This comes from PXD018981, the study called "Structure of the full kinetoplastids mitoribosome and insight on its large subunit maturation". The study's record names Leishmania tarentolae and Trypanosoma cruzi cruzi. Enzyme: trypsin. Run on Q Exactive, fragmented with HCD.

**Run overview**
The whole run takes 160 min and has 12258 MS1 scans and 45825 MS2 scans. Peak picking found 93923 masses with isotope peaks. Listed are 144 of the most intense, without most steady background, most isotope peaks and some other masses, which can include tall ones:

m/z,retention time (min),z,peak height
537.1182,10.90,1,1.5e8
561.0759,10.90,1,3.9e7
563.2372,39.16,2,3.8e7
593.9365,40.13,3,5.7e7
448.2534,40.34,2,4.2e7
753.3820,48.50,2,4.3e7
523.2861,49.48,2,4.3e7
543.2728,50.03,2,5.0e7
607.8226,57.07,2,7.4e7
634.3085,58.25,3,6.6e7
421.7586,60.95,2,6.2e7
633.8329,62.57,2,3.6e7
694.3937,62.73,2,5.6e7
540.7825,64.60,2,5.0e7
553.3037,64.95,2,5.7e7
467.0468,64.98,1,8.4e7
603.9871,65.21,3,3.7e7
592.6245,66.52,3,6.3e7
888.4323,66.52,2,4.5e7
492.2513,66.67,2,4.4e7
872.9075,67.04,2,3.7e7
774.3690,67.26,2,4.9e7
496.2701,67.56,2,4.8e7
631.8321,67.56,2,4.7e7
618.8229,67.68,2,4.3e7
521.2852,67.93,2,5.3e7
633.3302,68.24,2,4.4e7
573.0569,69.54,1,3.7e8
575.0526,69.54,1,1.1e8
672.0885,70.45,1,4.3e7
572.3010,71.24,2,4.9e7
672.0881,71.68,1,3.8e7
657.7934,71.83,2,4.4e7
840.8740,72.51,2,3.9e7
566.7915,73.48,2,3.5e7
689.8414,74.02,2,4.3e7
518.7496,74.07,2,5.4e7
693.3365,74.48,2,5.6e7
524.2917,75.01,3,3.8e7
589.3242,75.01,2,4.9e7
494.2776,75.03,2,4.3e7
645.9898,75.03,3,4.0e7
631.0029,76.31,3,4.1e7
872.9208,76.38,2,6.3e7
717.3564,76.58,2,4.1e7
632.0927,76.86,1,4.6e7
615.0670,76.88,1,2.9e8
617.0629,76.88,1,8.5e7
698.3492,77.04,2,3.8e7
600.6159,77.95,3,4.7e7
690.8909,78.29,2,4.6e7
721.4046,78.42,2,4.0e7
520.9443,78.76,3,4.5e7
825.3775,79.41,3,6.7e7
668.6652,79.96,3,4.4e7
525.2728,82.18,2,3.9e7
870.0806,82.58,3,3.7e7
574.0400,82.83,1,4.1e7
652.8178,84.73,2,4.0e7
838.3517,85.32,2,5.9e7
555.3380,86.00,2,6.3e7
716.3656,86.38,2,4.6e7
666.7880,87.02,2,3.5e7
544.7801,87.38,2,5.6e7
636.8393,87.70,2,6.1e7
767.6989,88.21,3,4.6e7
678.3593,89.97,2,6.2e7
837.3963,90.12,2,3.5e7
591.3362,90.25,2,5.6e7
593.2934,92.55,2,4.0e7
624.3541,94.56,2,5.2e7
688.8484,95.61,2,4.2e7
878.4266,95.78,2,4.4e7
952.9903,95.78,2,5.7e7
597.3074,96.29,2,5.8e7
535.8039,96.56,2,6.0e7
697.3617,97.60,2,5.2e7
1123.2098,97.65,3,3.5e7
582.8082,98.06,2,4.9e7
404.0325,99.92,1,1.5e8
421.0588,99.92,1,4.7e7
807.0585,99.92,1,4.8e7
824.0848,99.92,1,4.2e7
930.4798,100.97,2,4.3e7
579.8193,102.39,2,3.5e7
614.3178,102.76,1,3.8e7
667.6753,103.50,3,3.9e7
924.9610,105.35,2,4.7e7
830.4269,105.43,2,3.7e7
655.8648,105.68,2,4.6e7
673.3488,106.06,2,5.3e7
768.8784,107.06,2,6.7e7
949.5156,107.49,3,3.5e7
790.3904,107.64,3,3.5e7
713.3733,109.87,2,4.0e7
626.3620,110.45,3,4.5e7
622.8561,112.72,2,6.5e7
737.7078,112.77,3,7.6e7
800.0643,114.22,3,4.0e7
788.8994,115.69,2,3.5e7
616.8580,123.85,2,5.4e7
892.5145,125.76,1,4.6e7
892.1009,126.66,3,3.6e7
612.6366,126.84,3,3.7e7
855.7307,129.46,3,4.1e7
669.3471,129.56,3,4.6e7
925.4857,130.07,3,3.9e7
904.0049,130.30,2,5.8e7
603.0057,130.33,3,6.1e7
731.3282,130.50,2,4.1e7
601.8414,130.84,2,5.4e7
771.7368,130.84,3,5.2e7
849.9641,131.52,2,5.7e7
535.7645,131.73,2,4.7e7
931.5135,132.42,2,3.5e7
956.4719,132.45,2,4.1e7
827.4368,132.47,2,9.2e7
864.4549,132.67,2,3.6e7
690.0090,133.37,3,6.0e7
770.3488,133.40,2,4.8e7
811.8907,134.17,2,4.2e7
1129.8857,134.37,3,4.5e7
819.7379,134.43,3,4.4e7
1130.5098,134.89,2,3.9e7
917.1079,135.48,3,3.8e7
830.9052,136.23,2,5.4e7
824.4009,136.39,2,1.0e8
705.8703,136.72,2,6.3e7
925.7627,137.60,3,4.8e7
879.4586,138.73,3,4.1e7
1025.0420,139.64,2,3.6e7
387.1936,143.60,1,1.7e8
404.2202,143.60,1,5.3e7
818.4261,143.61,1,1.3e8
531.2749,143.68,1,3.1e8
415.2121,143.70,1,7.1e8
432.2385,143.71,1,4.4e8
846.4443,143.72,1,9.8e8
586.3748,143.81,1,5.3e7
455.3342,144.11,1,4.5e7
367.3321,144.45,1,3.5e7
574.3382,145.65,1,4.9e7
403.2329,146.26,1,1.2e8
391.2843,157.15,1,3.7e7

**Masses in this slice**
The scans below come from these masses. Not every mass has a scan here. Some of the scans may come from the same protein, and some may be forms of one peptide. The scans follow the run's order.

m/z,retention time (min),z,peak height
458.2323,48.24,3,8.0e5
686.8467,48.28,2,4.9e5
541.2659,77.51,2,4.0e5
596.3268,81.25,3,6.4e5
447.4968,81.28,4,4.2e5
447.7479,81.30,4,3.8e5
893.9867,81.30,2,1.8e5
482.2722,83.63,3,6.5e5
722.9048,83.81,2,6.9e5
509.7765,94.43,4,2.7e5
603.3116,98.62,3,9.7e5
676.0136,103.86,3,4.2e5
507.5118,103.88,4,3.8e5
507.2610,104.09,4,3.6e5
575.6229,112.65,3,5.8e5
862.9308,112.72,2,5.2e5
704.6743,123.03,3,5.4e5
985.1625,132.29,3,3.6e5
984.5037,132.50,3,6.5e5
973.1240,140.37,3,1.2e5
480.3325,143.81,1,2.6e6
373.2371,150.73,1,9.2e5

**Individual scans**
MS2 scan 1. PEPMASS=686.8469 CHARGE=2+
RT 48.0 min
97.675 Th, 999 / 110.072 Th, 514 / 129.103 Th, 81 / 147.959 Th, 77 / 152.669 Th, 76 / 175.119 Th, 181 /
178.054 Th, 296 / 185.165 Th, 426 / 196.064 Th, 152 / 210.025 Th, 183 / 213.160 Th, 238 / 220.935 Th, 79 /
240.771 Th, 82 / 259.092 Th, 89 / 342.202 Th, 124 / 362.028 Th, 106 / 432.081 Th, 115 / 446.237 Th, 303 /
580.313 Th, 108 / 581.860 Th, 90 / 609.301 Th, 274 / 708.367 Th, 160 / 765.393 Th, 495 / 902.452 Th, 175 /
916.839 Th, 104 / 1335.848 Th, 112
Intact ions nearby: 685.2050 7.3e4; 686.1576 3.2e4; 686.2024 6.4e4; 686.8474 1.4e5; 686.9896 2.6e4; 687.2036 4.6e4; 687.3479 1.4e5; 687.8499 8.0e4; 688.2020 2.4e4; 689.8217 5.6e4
Leading candidate: LVEEHGVYPSSR
Confidence in the match: 0.99
Peak annotations: 175.119 = y1, 446.237 = y4, 609.301 = y5, 708.367 = y6, 765.393 = y7, 902.452 = y8, 213.160 = b2, 342.202 = b3, 185.165 = a2, 259.092 = internal EE, 110.072 = immonium H

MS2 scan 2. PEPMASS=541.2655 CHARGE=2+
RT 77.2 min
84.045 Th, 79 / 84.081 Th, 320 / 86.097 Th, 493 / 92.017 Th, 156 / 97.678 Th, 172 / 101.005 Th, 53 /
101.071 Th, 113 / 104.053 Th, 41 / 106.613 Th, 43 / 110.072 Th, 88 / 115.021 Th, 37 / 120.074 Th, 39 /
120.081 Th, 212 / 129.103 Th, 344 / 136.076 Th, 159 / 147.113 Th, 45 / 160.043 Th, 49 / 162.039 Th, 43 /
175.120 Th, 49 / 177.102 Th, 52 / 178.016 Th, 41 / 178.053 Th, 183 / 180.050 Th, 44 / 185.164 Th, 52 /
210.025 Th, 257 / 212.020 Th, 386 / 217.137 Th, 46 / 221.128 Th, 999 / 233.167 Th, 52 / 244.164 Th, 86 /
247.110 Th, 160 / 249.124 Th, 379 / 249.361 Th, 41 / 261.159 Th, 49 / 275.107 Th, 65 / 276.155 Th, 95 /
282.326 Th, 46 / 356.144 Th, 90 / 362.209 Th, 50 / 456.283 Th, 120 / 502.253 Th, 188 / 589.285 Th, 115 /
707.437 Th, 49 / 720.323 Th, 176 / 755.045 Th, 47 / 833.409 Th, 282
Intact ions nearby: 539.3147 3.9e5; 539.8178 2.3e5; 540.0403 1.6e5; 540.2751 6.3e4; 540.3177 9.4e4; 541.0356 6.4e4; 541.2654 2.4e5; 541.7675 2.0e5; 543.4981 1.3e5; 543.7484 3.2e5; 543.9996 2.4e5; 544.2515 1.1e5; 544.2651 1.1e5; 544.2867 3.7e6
Leading candidate: TFLMSPEEK
Confidence in the match: 0.99
Peak annotations: 147.113 = y1, 276.155 = y2, 502.253 = y4, 589.285 = y5, 720.323 = y6, 833.409 = y7, 249.124 = b2, 362.209 = b3, 129.103 = y1-18, 221.128 = a2, 233.167 = internal FL-28, 261.159 = internal FL, 356.144 = internal PEE, 84.045 = immonium E-18, 84.081 = immonium K-17, 86.097 = immonium L/I, 104.053 = immonium M, 120.081 = immonium F

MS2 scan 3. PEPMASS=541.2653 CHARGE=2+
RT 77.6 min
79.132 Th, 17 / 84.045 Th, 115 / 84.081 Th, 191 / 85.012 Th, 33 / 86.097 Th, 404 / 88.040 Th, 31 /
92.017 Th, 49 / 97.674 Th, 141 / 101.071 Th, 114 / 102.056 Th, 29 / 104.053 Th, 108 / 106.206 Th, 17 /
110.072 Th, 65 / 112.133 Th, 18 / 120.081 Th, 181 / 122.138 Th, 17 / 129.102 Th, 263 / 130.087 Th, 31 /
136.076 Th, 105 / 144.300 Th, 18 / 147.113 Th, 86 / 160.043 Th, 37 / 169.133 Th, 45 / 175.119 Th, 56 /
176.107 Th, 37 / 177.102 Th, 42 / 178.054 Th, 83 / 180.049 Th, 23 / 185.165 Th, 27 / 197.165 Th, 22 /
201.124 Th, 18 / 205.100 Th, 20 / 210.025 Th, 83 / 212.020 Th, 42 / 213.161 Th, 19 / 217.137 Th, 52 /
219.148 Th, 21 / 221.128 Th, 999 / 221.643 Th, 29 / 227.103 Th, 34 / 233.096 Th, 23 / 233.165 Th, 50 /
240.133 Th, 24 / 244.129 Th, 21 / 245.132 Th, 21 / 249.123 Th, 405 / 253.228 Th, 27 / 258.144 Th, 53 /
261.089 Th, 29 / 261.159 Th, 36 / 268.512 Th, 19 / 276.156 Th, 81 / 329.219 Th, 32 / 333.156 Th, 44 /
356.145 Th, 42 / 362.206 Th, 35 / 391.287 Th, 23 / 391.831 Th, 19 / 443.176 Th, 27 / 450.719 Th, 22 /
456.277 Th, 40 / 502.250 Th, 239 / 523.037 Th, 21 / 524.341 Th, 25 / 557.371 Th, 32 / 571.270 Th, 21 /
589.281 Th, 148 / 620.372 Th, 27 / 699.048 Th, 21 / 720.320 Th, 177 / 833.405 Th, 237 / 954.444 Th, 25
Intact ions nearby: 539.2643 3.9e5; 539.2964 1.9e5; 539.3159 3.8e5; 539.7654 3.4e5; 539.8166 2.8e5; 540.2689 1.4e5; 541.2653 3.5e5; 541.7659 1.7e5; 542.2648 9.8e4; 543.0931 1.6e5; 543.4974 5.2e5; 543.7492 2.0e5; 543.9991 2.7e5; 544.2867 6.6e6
The same precursor as scan 2 and at about the same time. Recurring here: scan 2's b2, b3, y1, y2, y4, y5, y6 and y7.
Leading candidate: TFLMSPEEK
Confidence in the match: 0.99
Peak annotations: 147.113 = y1, 276.156 = y2, 502.250 = y4, 589.281 = y5, 720.320 = y6, 833.405 = y7, 249.123 = b2, 362.206 = b3, 129.102 = y1-18, 130.087 = y1-17, 258.144 = y2-18, 571.270 = y5-18, 221.128 = a2, 217.137 = internal LM-28, 227.103 = internal PE, 233.165 = internal FL-28, 245.132 = internal LM, 261.159 = internal FL, 356.145 = internal PEE, 443.176 = internal SPEE, 84.045 = immonium E-18, 84.081 = immonium K-17, 86.097 = immonium L/I, 102.056 = immonium E, 104.053 = immonium M, 120.081 = immonium F

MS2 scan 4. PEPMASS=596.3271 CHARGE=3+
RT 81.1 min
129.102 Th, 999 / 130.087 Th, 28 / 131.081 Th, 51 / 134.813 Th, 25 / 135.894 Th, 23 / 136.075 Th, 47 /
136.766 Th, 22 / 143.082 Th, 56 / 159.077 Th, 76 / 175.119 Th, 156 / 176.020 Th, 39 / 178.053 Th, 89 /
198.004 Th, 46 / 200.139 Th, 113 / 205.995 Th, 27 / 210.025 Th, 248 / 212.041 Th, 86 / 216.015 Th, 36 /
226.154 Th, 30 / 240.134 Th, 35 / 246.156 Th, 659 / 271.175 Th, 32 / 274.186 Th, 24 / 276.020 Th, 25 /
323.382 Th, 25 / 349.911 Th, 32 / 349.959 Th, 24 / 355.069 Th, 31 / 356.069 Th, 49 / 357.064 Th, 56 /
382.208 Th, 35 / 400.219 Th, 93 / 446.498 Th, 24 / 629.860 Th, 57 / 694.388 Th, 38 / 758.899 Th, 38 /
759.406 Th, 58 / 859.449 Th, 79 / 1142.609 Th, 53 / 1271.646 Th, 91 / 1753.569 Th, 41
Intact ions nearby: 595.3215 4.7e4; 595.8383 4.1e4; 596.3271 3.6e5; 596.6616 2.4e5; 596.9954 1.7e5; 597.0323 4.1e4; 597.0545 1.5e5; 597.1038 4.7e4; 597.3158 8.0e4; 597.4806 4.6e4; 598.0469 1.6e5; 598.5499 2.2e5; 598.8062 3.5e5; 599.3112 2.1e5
Leading candidate: AAKEETLTLAELRDAR
Confidence in the match: 0.90
Peak annotations: 175.119 = y1, 246.156 = y2, 759.406 = y6, 629.860 = y11^2+, 694.388 = y12^2+, 758.899 = y13^2+, 143.082 = b2, 271.175 = b3, 400.219 = b4, 382.208 = b4-18

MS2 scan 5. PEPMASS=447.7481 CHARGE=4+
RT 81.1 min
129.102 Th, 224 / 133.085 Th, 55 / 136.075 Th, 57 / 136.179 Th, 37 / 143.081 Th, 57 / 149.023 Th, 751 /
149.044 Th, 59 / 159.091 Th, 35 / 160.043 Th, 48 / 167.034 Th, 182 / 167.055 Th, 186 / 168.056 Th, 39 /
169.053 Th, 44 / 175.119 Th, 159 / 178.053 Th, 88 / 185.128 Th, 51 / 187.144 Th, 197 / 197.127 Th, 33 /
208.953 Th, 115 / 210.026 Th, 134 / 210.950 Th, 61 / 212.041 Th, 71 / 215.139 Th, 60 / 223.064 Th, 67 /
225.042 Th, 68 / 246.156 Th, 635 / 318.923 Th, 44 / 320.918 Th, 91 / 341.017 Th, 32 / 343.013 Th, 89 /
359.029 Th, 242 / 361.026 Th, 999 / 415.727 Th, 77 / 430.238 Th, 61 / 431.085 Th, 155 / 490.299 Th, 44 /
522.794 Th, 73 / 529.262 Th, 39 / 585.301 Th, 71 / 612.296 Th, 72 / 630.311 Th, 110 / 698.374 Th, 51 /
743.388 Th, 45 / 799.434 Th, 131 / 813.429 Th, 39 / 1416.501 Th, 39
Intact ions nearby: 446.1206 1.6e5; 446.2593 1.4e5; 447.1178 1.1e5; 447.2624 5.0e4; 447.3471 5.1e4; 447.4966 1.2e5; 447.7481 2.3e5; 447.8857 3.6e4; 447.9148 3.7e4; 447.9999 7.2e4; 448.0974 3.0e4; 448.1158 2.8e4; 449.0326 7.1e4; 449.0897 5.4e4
Leading candidate: AAKEETLTLAELRDAR with an M+1 precursor
Confidence in the match: 0.90
Peak annotations: 175.119 = y1, 246.156 = y2, 415.727 = y7^2+, 522.794 = y9^2+, 143.081 = b2, 529.262 = b5, 630.311 = b6, 743.388 = b7, 813.429 = y7-17, 612.296 = b6-18

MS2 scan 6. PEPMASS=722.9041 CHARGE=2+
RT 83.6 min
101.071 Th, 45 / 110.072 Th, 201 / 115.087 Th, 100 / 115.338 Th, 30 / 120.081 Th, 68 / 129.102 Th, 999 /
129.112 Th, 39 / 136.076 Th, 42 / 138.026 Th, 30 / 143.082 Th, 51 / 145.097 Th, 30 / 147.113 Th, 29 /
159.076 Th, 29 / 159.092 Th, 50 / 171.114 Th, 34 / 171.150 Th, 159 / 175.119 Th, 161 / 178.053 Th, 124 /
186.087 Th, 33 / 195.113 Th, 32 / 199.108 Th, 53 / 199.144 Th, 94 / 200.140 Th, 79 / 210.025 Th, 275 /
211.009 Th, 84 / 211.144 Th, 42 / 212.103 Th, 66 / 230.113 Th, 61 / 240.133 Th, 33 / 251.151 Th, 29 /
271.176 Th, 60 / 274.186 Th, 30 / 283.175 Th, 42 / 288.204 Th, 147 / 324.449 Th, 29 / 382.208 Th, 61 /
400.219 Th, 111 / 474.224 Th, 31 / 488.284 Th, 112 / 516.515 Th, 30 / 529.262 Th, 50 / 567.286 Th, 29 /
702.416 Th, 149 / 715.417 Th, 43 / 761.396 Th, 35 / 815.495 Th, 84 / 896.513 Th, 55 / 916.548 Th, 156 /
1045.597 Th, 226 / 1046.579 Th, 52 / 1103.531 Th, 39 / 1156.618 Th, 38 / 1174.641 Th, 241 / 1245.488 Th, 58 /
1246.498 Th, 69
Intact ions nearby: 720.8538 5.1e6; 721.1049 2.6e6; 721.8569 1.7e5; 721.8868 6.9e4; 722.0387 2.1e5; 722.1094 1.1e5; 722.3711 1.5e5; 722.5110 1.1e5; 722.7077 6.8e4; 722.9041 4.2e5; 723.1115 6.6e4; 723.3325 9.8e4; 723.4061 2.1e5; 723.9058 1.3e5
Relative to scan 4, this peptide measures about 342.17 Da lighter. The peaks in common include that scan's b2, b3, b4 and y1.
Leading candidate: AAKEETLTLAELR
Confidence in the match: 0.99
Peak annotations: 175.119 = y1, 288.204 = y2, 488.284 = y4, 702.416 = y6, 815.495 = y7, 916.548 = y8, 1045.597 = y9, 1174.641 = y10, 143.082 = b2, 271.176 = b3, 400.219 = b4, 529.262 = b5, 1156.618 = y10-18, 382.208 = b4-18, 115.087 = a2, 129.112 = immonium R

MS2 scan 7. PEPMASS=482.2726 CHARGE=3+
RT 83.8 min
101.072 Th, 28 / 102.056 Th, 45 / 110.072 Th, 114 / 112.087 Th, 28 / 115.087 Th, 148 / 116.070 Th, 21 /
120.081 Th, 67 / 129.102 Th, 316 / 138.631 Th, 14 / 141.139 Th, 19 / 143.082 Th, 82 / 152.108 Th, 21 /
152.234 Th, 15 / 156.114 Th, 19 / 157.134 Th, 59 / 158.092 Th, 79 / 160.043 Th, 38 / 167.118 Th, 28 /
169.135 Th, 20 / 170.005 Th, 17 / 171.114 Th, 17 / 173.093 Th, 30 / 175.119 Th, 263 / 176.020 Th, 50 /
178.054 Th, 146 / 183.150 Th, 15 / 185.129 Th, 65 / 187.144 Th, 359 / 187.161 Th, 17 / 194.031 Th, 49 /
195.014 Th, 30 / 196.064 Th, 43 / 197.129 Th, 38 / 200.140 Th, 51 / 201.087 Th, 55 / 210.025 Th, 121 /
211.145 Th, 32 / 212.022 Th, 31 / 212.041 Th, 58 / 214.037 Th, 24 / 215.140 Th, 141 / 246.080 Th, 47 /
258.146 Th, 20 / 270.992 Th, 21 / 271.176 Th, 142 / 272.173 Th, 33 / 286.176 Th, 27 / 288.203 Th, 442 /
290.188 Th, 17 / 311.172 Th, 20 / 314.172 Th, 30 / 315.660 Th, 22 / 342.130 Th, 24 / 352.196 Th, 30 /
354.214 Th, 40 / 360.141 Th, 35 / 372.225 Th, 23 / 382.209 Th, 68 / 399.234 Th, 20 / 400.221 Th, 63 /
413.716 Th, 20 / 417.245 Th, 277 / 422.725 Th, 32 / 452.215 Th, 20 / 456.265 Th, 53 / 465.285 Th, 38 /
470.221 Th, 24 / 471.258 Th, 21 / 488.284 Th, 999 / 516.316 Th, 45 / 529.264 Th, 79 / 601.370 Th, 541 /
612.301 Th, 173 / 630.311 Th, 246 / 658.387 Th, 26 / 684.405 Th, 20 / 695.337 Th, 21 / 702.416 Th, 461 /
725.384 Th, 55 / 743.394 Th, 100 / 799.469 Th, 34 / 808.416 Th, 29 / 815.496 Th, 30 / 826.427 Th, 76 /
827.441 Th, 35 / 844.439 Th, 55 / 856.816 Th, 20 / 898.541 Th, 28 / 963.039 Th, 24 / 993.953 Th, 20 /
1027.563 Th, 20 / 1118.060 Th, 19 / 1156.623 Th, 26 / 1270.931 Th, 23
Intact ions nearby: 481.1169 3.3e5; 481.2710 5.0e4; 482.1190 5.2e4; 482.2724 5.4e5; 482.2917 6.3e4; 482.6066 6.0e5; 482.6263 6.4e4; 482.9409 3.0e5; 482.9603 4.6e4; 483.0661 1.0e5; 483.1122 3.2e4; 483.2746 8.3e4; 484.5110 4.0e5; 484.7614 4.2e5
The same neutral mass as scan 6, at another charge and at about the same time. The peaks in common include that scan's b3, b4, b5, y1, y2, y4, y6 and y7.
Leading candidate: AAKEETLTLAELR
Confidence in the match: 0.99
Peak annotations: 175.119 = y1, 288.203 = y2, 417.245 = y3, 488.284 = y4, 601.370 = y5, 702.416 = y6, 815.496 = y7, 143.082 = b2, 271.176 = b3, 400.221 = b4, 529.264 = b5, 630.311 = b6, 315.660 = b6^2+, 743.394 = b7, 844.439 = b8, 422.725 = b8^2+, 158.092 = y1-17, 399.234 = y3-18, 471.258 = y4-17, 684.405 = y6-18, 898.541 = y8-18, 1156.623 = y10-18, 382.209 = b4-18, 612.301 = b6-18, 725.384 = b7-18, 826.427 = b8-18, 413.716 = b8-18^2+, 115.087 = a2, 372.225 = a4, 157.134 = internal LA-28, 173.093 = internal AE-28, 185.129 = internal LA, 187.144 = internal TL-28, 197.129 = internal TL-18, 200.140 = internal AK, 201.087 = internal AE, 215.140 = internal TL, 258.146 = internal KE, 286.176 = internal TLA, 314.172 = internal LAE, 342.130 = internal EET-18, 360.141 = internal EET, 102.056 = immonium E, 112.087 = immonium R-17

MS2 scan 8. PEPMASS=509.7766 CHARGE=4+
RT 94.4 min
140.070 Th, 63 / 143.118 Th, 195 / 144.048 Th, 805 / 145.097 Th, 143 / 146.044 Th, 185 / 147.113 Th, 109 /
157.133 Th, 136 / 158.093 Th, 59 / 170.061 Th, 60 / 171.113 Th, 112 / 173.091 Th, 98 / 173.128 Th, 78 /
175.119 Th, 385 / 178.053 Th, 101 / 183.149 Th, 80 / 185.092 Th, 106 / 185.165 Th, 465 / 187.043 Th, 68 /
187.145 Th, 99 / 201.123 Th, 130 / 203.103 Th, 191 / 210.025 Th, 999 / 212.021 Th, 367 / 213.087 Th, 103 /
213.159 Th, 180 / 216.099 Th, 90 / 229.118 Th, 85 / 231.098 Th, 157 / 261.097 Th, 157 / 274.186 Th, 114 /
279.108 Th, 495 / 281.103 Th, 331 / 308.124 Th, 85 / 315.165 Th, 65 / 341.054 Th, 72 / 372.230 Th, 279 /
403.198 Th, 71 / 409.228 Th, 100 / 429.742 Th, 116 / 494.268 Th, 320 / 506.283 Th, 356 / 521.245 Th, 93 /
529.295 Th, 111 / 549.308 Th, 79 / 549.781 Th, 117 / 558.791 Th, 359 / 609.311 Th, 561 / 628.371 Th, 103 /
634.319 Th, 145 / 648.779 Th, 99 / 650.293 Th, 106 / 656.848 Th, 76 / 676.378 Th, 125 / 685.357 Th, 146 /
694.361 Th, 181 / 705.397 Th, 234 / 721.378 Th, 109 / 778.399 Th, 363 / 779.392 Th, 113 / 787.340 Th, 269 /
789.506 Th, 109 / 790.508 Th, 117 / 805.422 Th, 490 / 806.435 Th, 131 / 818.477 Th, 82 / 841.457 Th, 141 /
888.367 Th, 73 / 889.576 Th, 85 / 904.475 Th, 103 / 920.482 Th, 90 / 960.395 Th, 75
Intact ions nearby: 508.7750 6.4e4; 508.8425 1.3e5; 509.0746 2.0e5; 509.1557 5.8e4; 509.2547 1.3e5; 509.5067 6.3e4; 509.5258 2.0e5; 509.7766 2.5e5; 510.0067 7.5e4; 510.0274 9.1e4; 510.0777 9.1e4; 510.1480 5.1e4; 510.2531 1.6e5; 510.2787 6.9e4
Leading candidate: VKYGSLGLTEEDEALRVR with an M+1 precursor
Confidence in the match: 0.99
Peak annotations: 175.119 = y1, 274.186 = y2, 372.230 = y6^2+, 429.742 = y7^2+, 494.268 = y8^2+, 558.791 = y9^2+, 609.311 = y10^2+, 694.361 = y12^2+, 904.475 = y16^2+, 705.397 = b7, 818.477 = b8, 158.093 = y1-17, 841.457 = y7-17, 549.781 = y9-18^2+, 656.848 = y11-18^2+, 685.357 = y12-18^2+, 308.124 = internal YGS, 315.165 = internal GSLG

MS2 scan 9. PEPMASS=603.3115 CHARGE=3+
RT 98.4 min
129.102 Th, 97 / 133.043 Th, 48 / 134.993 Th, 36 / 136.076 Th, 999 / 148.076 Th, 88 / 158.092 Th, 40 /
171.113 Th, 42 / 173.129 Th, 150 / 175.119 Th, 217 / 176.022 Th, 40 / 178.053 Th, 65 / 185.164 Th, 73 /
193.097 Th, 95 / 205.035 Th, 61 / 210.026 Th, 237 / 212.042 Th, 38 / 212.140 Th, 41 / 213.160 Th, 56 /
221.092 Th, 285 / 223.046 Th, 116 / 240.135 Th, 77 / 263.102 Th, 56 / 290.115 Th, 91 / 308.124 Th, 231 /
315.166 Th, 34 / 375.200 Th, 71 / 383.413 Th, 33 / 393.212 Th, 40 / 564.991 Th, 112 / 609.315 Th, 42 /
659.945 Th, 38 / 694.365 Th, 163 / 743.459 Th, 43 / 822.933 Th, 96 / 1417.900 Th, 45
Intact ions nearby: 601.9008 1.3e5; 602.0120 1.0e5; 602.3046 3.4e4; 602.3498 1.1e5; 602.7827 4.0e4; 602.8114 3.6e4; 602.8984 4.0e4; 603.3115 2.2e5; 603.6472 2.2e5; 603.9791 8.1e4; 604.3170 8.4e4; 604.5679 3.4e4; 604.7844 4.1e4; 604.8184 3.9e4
Leading candidate: YGSLGLTEEDEALRVR
Confidence in the match: 0.90
Peak annotations: 175.119 = y1, 743.459 = y6, 609.315 = y10^2+, 694.365 = y12^2+, 822.933 = y15^2+, 221.092 = b2, 308.124 = b3, 158.092 = y1-17, 290.115 = b3-18, 193.097 = a2, 171.113 = internal LG, 315.166 = internal GSLG, 136.076 = immonium Y

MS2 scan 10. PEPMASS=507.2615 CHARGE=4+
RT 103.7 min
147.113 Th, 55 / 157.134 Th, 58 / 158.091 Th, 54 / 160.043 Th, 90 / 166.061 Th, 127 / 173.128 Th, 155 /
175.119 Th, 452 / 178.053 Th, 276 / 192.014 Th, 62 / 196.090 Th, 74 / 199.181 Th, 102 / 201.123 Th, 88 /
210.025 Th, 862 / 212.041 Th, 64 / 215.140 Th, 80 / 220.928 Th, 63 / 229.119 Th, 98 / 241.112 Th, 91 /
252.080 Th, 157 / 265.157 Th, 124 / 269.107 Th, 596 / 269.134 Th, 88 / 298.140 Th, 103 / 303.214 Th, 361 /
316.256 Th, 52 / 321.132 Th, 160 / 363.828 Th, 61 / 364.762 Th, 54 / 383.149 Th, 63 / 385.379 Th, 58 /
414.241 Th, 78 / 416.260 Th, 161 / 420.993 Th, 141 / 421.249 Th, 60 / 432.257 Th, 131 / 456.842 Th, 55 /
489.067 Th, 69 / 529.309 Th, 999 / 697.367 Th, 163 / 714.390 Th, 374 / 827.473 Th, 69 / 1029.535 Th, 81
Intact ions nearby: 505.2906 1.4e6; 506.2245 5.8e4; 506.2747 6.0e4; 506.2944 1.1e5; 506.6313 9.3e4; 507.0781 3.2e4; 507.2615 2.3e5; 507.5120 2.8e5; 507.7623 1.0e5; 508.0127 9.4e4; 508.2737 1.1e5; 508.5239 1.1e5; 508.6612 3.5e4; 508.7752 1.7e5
Leading candidate: MHGGMKELLDSLGQPEKR
Confidence in the match: 0.99
Peak annotations: 175.119 = y1, 303.214 = y2, 432.257 = y3, 529.309 = y4, 265.157 = y4^2+, 714.390 = y6, 827.473 = y7, 414.241 = y7^2+, 1029.535 = y9, 269.107 = b2, 383.149 = b4, 158.091 = y1-17, 697.367 = y6-17, 241.112 = a2, 173.128 = internal SL-28, 201.123 = internal SL, 229.119 = internal LD

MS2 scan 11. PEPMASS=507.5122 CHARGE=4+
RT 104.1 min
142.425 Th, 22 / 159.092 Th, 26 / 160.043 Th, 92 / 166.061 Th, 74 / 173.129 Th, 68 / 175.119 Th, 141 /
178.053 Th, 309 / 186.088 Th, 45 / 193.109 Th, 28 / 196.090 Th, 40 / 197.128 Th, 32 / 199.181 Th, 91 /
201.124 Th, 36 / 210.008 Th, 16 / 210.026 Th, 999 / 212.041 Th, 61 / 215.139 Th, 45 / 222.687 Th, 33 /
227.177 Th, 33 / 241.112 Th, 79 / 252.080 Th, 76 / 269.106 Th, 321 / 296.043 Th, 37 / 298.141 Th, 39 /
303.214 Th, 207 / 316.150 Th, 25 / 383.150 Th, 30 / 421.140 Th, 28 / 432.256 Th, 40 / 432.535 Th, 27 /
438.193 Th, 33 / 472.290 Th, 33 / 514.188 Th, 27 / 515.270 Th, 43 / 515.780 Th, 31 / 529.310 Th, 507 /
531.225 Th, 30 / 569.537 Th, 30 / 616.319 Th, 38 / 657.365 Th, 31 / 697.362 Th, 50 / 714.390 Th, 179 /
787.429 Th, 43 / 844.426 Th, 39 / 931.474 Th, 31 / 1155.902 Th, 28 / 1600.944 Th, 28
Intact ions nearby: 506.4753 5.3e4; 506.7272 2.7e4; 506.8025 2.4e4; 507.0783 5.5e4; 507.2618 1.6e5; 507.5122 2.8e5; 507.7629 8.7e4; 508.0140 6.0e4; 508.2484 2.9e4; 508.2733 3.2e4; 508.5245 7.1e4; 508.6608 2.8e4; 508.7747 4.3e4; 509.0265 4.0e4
Leading candidate: MHGGMKELLDSLGQPEKR with an M+1 precursor
Confidence in the match: 0.99
Peak annotations: 175.119 = y1, 303.214 = y2, 432.256 = y3, 529.310 = y4, 657.365 = y5, 714.390 = y6, 515.270 = y9^2+, 269.106 = b2, 383.150 = b4, 514.188 = b5, 697.362 = y6-17, 241.112 = a2, 298.141 = internal LDS-18, 316.150 = internal LDS

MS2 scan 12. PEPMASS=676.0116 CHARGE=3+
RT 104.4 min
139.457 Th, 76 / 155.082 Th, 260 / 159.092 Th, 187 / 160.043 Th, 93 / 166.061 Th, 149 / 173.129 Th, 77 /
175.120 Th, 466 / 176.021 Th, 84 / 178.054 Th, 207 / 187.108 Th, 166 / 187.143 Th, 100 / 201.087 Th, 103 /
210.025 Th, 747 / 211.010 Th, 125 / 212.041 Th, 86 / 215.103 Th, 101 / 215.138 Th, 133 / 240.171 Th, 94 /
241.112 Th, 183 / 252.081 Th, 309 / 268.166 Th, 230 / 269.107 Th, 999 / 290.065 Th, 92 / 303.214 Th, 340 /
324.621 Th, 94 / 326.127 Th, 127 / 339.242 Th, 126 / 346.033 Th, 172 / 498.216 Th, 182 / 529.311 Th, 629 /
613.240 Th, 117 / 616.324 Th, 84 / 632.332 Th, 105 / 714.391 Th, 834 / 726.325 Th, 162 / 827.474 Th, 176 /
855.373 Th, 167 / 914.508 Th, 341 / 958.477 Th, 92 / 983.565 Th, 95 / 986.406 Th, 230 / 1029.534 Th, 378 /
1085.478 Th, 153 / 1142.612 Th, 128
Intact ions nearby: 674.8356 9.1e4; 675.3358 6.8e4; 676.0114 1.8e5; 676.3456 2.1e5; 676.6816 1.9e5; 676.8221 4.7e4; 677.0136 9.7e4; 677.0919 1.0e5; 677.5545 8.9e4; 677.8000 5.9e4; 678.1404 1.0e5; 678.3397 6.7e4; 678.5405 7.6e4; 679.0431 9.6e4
Same neutral mass as scan 10, in a different charge state. Recurring here: scan 10's b2, y1, y2, y4, y6, y7 and y9.
Leading candidate: MHGGMKELLDSLGQPEKR
Confidence in the match: 0.99
Peak annotations: 175.120 = y1, 303.214 = y2, 529.311 = y4, 714.391 = y6, 827.474 = y7, 914.508 = y8, 1029.534 = y9, 1142.612 = y10, 632.332 = y17^3+, 269.107 = b2, 326.127 = b3, 241.112 = a2

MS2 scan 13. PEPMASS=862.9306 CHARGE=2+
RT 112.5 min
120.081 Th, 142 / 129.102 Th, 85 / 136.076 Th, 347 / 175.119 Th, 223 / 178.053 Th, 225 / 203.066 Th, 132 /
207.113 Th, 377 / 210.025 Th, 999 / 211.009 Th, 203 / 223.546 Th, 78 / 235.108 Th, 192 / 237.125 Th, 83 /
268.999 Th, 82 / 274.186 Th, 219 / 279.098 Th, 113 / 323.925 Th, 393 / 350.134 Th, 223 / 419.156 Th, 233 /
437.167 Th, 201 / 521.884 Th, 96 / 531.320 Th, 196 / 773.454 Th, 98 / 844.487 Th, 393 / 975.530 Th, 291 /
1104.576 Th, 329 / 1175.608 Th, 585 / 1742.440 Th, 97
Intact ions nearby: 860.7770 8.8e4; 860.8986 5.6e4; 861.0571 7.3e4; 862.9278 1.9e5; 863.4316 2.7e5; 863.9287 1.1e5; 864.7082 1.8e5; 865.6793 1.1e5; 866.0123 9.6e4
Leading candidate: AYDSLAEMALEKEVR
Confidence in the match: 0.99
Peak annotations: 175.119 = y1, 274.186 = y2, 531.320 = y4, 773.454 = y6, 844.487 = y7, 975.530 = y8, 1104.576 = y9, 1175.608 = y10, 235.108 = b2, 350.134 = b3, 437.167 = b4, 419.156 = b4-18, 207.113 = a2, 203.066 = internal DS, 279.098 = internal YD, 136.076 = immonium Y

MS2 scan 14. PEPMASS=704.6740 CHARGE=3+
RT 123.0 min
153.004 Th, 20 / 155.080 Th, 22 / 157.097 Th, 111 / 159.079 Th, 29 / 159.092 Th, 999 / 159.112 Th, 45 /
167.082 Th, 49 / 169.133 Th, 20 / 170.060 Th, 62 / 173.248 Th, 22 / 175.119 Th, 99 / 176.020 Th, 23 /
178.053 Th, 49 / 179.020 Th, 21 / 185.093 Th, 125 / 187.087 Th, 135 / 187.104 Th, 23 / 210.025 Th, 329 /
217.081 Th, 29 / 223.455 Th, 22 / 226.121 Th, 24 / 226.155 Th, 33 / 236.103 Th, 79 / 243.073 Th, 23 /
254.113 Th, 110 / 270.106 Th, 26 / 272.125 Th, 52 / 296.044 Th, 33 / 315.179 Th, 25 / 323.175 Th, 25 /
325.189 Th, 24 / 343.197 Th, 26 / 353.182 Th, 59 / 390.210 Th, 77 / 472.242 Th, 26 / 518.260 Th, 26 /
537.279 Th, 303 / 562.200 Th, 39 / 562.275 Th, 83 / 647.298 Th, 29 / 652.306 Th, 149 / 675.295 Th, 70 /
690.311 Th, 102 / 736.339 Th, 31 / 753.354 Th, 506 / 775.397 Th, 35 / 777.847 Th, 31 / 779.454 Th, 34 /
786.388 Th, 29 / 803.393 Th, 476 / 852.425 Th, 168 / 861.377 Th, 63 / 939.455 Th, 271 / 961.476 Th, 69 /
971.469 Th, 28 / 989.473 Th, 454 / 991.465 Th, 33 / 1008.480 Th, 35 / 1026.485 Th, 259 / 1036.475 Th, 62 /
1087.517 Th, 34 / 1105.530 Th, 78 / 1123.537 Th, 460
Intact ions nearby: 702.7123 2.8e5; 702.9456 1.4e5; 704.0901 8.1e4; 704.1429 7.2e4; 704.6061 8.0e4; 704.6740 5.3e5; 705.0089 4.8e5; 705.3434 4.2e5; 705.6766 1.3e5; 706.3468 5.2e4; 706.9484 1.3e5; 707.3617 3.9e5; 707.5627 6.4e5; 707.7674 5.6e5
Leading candidate: KPDGYELWPSSVTDFSQR
Confidence in the match: 0.99
Peak annotations: 175.119 = y1, 390.210 = y3, 537.279 = y4, 652.306 = y5, 753.354 = y6, 852.425 = y7, 939.455 = y8, 1026.485 = y9, 1123.537 = y10, 562.275 = y10^2+, 226.155 = b2, 690.311 = b6, 803.393 = b7, 989.473 = b8, 1008.480 = y9-18, 1105.530 = y10-18, 323.175 = b3-18, 971.469 = b8-18, 775.397 = a7, 961.476 = a8, 157.097 = internal PS-28, 167.082 = internal PS-18, 185.093 = internal PS, 217.081 = internal TD, 254.113 = internal PSS-18, 272.125 = internal PSS, 472.242 = internal PSSVT, 675.295 = internal PDGYEL, 159.092 = immonium W

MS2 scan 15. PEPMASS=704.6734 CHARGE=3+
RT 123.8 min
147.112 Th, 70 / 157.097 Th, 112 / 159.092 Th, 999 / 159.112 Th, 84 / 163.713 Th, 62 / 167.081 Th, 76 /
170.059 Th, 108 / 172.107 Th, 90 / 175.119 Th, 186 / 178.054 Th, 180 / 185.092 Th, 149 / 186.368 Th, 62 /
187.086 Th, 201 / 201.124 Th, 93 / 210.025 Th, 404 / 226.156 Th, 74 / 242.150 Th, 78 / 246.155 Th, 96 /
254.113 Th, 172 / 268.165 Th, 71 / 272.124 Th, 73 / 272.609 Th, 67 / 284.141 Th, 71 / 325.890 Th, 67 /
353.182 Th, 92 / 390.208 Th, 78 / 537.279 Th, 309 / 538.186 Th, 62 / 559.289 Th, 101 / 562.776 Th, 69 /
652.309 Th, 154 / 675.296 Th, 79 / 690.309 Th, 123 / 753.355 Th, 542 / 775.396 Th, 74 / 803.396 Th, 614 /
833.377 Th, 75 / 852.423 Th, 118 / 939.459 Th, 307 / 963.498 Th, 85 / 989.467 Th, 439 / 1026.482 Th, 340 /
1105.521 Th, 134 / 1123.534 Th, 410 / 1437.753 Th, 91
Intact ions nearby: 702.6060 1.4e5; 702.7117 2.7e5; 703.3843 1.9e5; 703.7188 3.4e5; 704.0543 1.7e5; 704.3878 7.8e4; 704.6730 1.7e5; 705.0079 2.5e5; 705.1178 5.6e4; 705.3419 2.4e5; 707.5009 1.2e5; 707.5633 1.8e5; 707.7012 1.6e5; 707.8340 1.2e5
Same precursor as scan 14. Shared peaks include scan 14's y3, y4, y5, y6, y7, y8, y9 and y10.
Leading candidate: KPDGYELWPSSVTDFSQR
Confidence in the match: 0.99
Peak annotations: 175.119 = y1, 390.208 = y3, 537.279 = y4, 652.309 = y5, 753.355 = y6, 852.423 = y7, 939.459 = y8, 1026.482 = y9, 1123.534 = y10, 226.156 = b2, 690.309 = b6, 803.396 = b7, 989.467 = b8, 1105.521 = y10-18, 775.396 = a7, 157.097 = internal PS-28, 167.081 = internal PS-18, 185.092 = internal PS, 201.124 = internal VT, 254.113 = internal PSS-18, 272.124 = internal PSS, 284.141 = internal WP, 675.296 = internal PDGYEL, 159.092 = immonium W

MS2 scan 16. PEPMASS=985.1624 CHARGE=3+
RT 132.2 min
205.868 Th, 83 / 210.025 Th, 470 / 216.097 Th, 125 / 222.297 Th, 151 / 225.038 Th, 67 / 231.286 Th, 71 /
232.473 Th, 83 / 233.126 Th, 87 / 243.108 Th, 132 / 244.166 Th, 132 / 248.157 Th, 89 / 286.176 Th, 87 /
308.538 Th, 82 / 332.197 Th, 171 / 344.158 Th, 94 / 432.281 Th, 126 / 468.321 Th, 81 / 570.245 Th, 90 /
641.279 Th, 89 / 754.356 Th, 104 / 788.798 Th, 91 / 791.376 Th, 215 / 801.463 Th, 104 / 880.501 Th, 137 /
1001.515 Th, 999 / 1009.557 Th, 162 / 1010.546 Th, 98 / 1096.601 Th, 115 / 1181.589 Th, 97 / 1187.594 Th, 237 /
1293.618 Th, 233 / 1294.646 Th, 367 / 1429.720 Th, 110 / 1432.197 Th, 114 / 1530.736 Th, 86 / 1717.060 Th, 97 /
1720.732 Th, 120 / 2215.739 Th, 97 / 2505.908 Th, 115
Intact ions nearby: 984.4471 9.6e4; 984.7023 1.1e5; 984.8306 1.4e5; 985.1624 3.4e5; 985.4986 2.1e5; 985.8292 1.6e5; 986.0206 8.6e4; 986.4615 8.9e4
Leading candidate: IAFIAQHVEN[Deamidated]GLQTGGQWPLDEDALTK with an M+1 precursor
Confidence in the match: 0.90
Peak annotations: 248.157 = y2, 432.281 = y4, 791.376 = y7, 1001.515 = y9, 1187.594 = y10, 1530.736 = y14, 332.197 = b3, 880.501 = b8, 1009.557 = b9, 1181.589 = b11, 216.097 = internal TGG, 243.108 = internal GGQ, 286.176 = internal ALT, 344.158 = internal QTGG, 641.279 = internal PLDEDA

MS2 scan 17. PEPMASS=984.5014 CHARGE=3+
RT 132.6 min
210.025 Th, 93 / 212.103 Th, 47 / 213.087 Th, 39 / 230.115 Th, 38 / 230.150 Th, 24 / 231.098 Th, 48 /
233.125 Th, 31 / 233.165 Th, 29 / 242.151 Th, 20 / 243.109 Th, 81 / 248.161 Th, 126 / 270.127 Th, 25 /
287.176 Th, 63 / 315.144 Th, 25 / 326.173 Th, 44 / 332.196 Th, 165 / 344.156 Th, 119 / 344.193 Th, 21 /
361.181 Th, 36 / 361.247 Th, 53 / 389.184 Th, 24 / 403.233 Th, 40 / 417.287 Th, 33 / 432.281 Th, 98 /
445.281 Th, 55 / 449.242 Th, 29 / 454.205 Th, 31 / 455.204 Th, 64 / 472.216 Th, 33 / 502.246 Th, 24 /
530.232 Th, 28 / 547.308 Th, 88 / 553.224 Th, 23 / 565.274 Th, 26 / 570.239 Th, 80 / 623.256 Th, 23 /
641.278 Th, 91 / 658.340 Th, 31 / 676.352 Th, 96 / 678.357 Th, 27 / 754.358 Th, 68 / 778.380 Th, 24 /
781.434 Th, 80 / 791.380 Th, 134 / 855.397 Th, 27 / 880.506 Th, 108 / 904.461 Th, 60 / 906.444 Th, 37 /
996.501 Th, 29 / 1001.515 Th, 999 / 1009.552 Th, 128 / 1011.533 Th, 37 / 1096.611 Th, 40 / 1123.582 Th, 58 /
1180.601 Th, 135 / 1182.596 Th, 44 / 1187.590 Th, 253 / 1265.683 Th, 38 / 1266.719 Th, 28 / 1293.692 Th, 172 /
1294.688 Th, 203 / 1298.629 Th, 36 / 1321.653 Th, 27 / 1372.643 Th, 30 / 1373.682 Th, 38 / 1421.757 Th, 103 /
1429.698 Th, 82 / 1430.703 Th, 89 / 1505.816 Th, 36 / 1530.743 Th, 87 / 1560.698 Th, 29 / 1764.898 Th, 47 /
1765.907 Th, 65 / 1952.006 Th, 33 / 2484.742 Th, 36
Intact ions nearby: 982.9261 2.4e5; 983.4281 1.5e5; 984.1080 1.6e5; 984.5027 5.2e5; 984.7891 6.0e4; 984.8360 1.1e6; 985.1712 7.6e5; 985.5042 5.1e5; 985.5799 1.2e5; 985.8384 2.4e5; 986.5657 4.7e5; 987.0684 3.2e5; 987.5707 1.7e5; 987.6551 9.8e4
Leading candidate: IAFIAQHVENGLQTGGQWPLDEDALTK
Confidence in the match: 0.99
Peak annotations: 248.161 = y2, 361.247 = y3, 432.281 = y4, 547.308 = y5, 676.352 = y6, 791.380 = y7, 904.461 = y8, 1001.515 = y9, 1187.590 = y10, 1429.698 = y13, 1530.743 = y14, 332.196 = b3, 445.281 = b4, 781.434 = b7, 880.506 = b8, 1009.552 = b9, 1123.582 = b10, 1180.601 = b11, 1293.692 = b12, 1421.757 = b13, 1764.898 = b17, 230.150 = y2-18, 1298.629 = y11-17, 906.444 = y17-17^2+, 417.287 = a4, 212.103 = internal QT-18, 230.115 = internal QT, 242.151 = internal LQ, 243.109 = internal GGQ, 315.144 = internal QW, 326.173 = internal PLD, 344.156 = internal QTGG, 403.233 = internal AFIA, 570.239 = internal PLDED, 641.278 = internal PLDEDA, 1294.688 = b12 isotope, 1430.703 = y13 isotope, 1765.907 = b17 isotope

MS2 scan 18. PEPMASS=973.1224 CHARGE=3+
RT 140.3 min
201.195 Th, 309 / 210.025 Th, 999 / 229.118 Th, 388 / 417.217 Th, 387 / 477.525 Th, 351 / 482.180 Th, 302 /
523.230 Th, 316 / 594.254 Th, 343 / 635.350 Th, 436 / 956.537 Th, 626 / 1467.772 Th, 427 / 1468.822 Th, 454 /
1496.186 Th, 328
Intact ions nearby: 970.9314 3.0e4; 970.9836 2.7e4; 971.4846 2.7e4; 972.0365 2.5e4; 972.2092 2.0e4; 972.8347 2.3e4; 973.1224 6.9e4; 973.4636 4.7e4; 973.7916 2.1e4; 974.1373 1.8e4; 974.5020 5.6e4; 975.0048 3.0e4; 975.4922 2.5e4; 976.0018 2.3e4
Leading candidate: IDSFMLDDDSYFPEWVHALPYSIR with an M+1 precursor
Confidence in the match: 0.60
Alternative assignments: something else, 0.40
Peak annotations: 635.350 = y5, 956.537 = y8, 1467.772 = y12, 229.118 = b2, 594.254 = b5

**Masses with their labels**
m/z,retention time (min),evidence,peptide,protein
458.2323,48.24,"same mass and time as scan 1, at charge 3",LVEEHGVYPSSR,Uncharacterized protein (A0A640KCN8)
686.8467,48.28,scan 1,LVEEHGVYPSSR,Uncharacterized protein (A0A640KCN8)
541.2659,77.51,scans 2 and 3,TFLMSPEEK,Uncharacterized protein (A0A640KCN8)
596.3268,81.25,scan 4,AAKEETLTLAELRDAR,Uncharacterized protein (A0A640KCN8)
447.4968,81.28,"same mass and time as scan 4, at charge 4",AAKEETLTLAELRDAR,Uncharacterized protein (A0A640KCN8)
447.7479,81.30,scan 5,AAKEETLTLAELRDAR with an M+1 precursor,Uncharacterized protein (A0A640KCN8)
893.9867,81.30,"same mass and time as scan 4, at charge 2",AAKEETLTLAELRDAR,Uncharacterized protein (A0A640KCN8)
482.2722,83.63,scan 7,AAKEETLTLAELR,Uncharacterized protein (A0A640KCN8)
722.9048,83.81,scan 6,AAKEETLTLAELR,Uncharacterized protein (A0A640KCN8)
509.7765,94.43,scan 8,VKYGSLGLTEEDEALRVR with an M+1 precursor,Uncharacterized protein (A0A640KCN8)
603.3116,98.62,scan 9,YGSLGLTEEDEALRVR,Uncharacterized protein (A0A640KCN8)
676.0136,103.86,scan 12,MHGGMKELLDSLGQPEKR,Uncharacterized protein (A0A640KCN8)
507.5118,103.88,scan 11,MHGGMKELLDSLGQPEKR with an M+1 precursor,Uncharacterized protein (A0A640KCN8)
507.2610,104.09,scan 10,MHGGMKELLDSLGQPEKR,Uncharacterized protein (A0A640KCN8)
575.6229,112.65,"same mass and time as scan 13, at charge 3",AYDSLAEMALEKEVR,Uncharacterized protein (A0A640KCN8)
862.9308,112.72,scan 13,AYDSLAEMALEKEVR,Uncharacterized protein (A0A640KCN8)
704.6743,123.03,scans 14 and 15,KPDGYELWPSSVTDFSQR,Uncharacterized protein (A0A640KCN8)
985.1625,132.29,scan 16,IAFIAQHVEN[Deamidated]GLQTGGQWPLDEDALTK with an M+1 precursor,Uncharacterized protein (A0A640KCN8)
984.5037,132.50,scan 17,IAFIAQHVENGLQTGGQWPLDEDALTK,Uncharacterized protein (A0A640KCN8)
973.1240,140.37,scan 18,IDSFMLDDDSYFPEWVHALPYSIR with an M+1 precursor (uncertain),"Uncharacterized protein (A0A640KCN8), if the peptide is right"
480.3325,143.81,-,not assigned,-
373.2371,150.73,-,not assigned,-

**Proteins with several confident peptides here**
- Scans 1, 2, 3, 4, 5, 6, 7, 8, 9, 10, 11, 12, 13, 14, 15, 16 and 17: 10 peptides of Uncharacterized protein (LtaPh_1415400, A0A640KCN8). These scans cover residues 179-190, 217-234, 258-273, 300-344, 357-365, 376-393 and 434-448 of its 484 residues. Scan 18 may belong here too.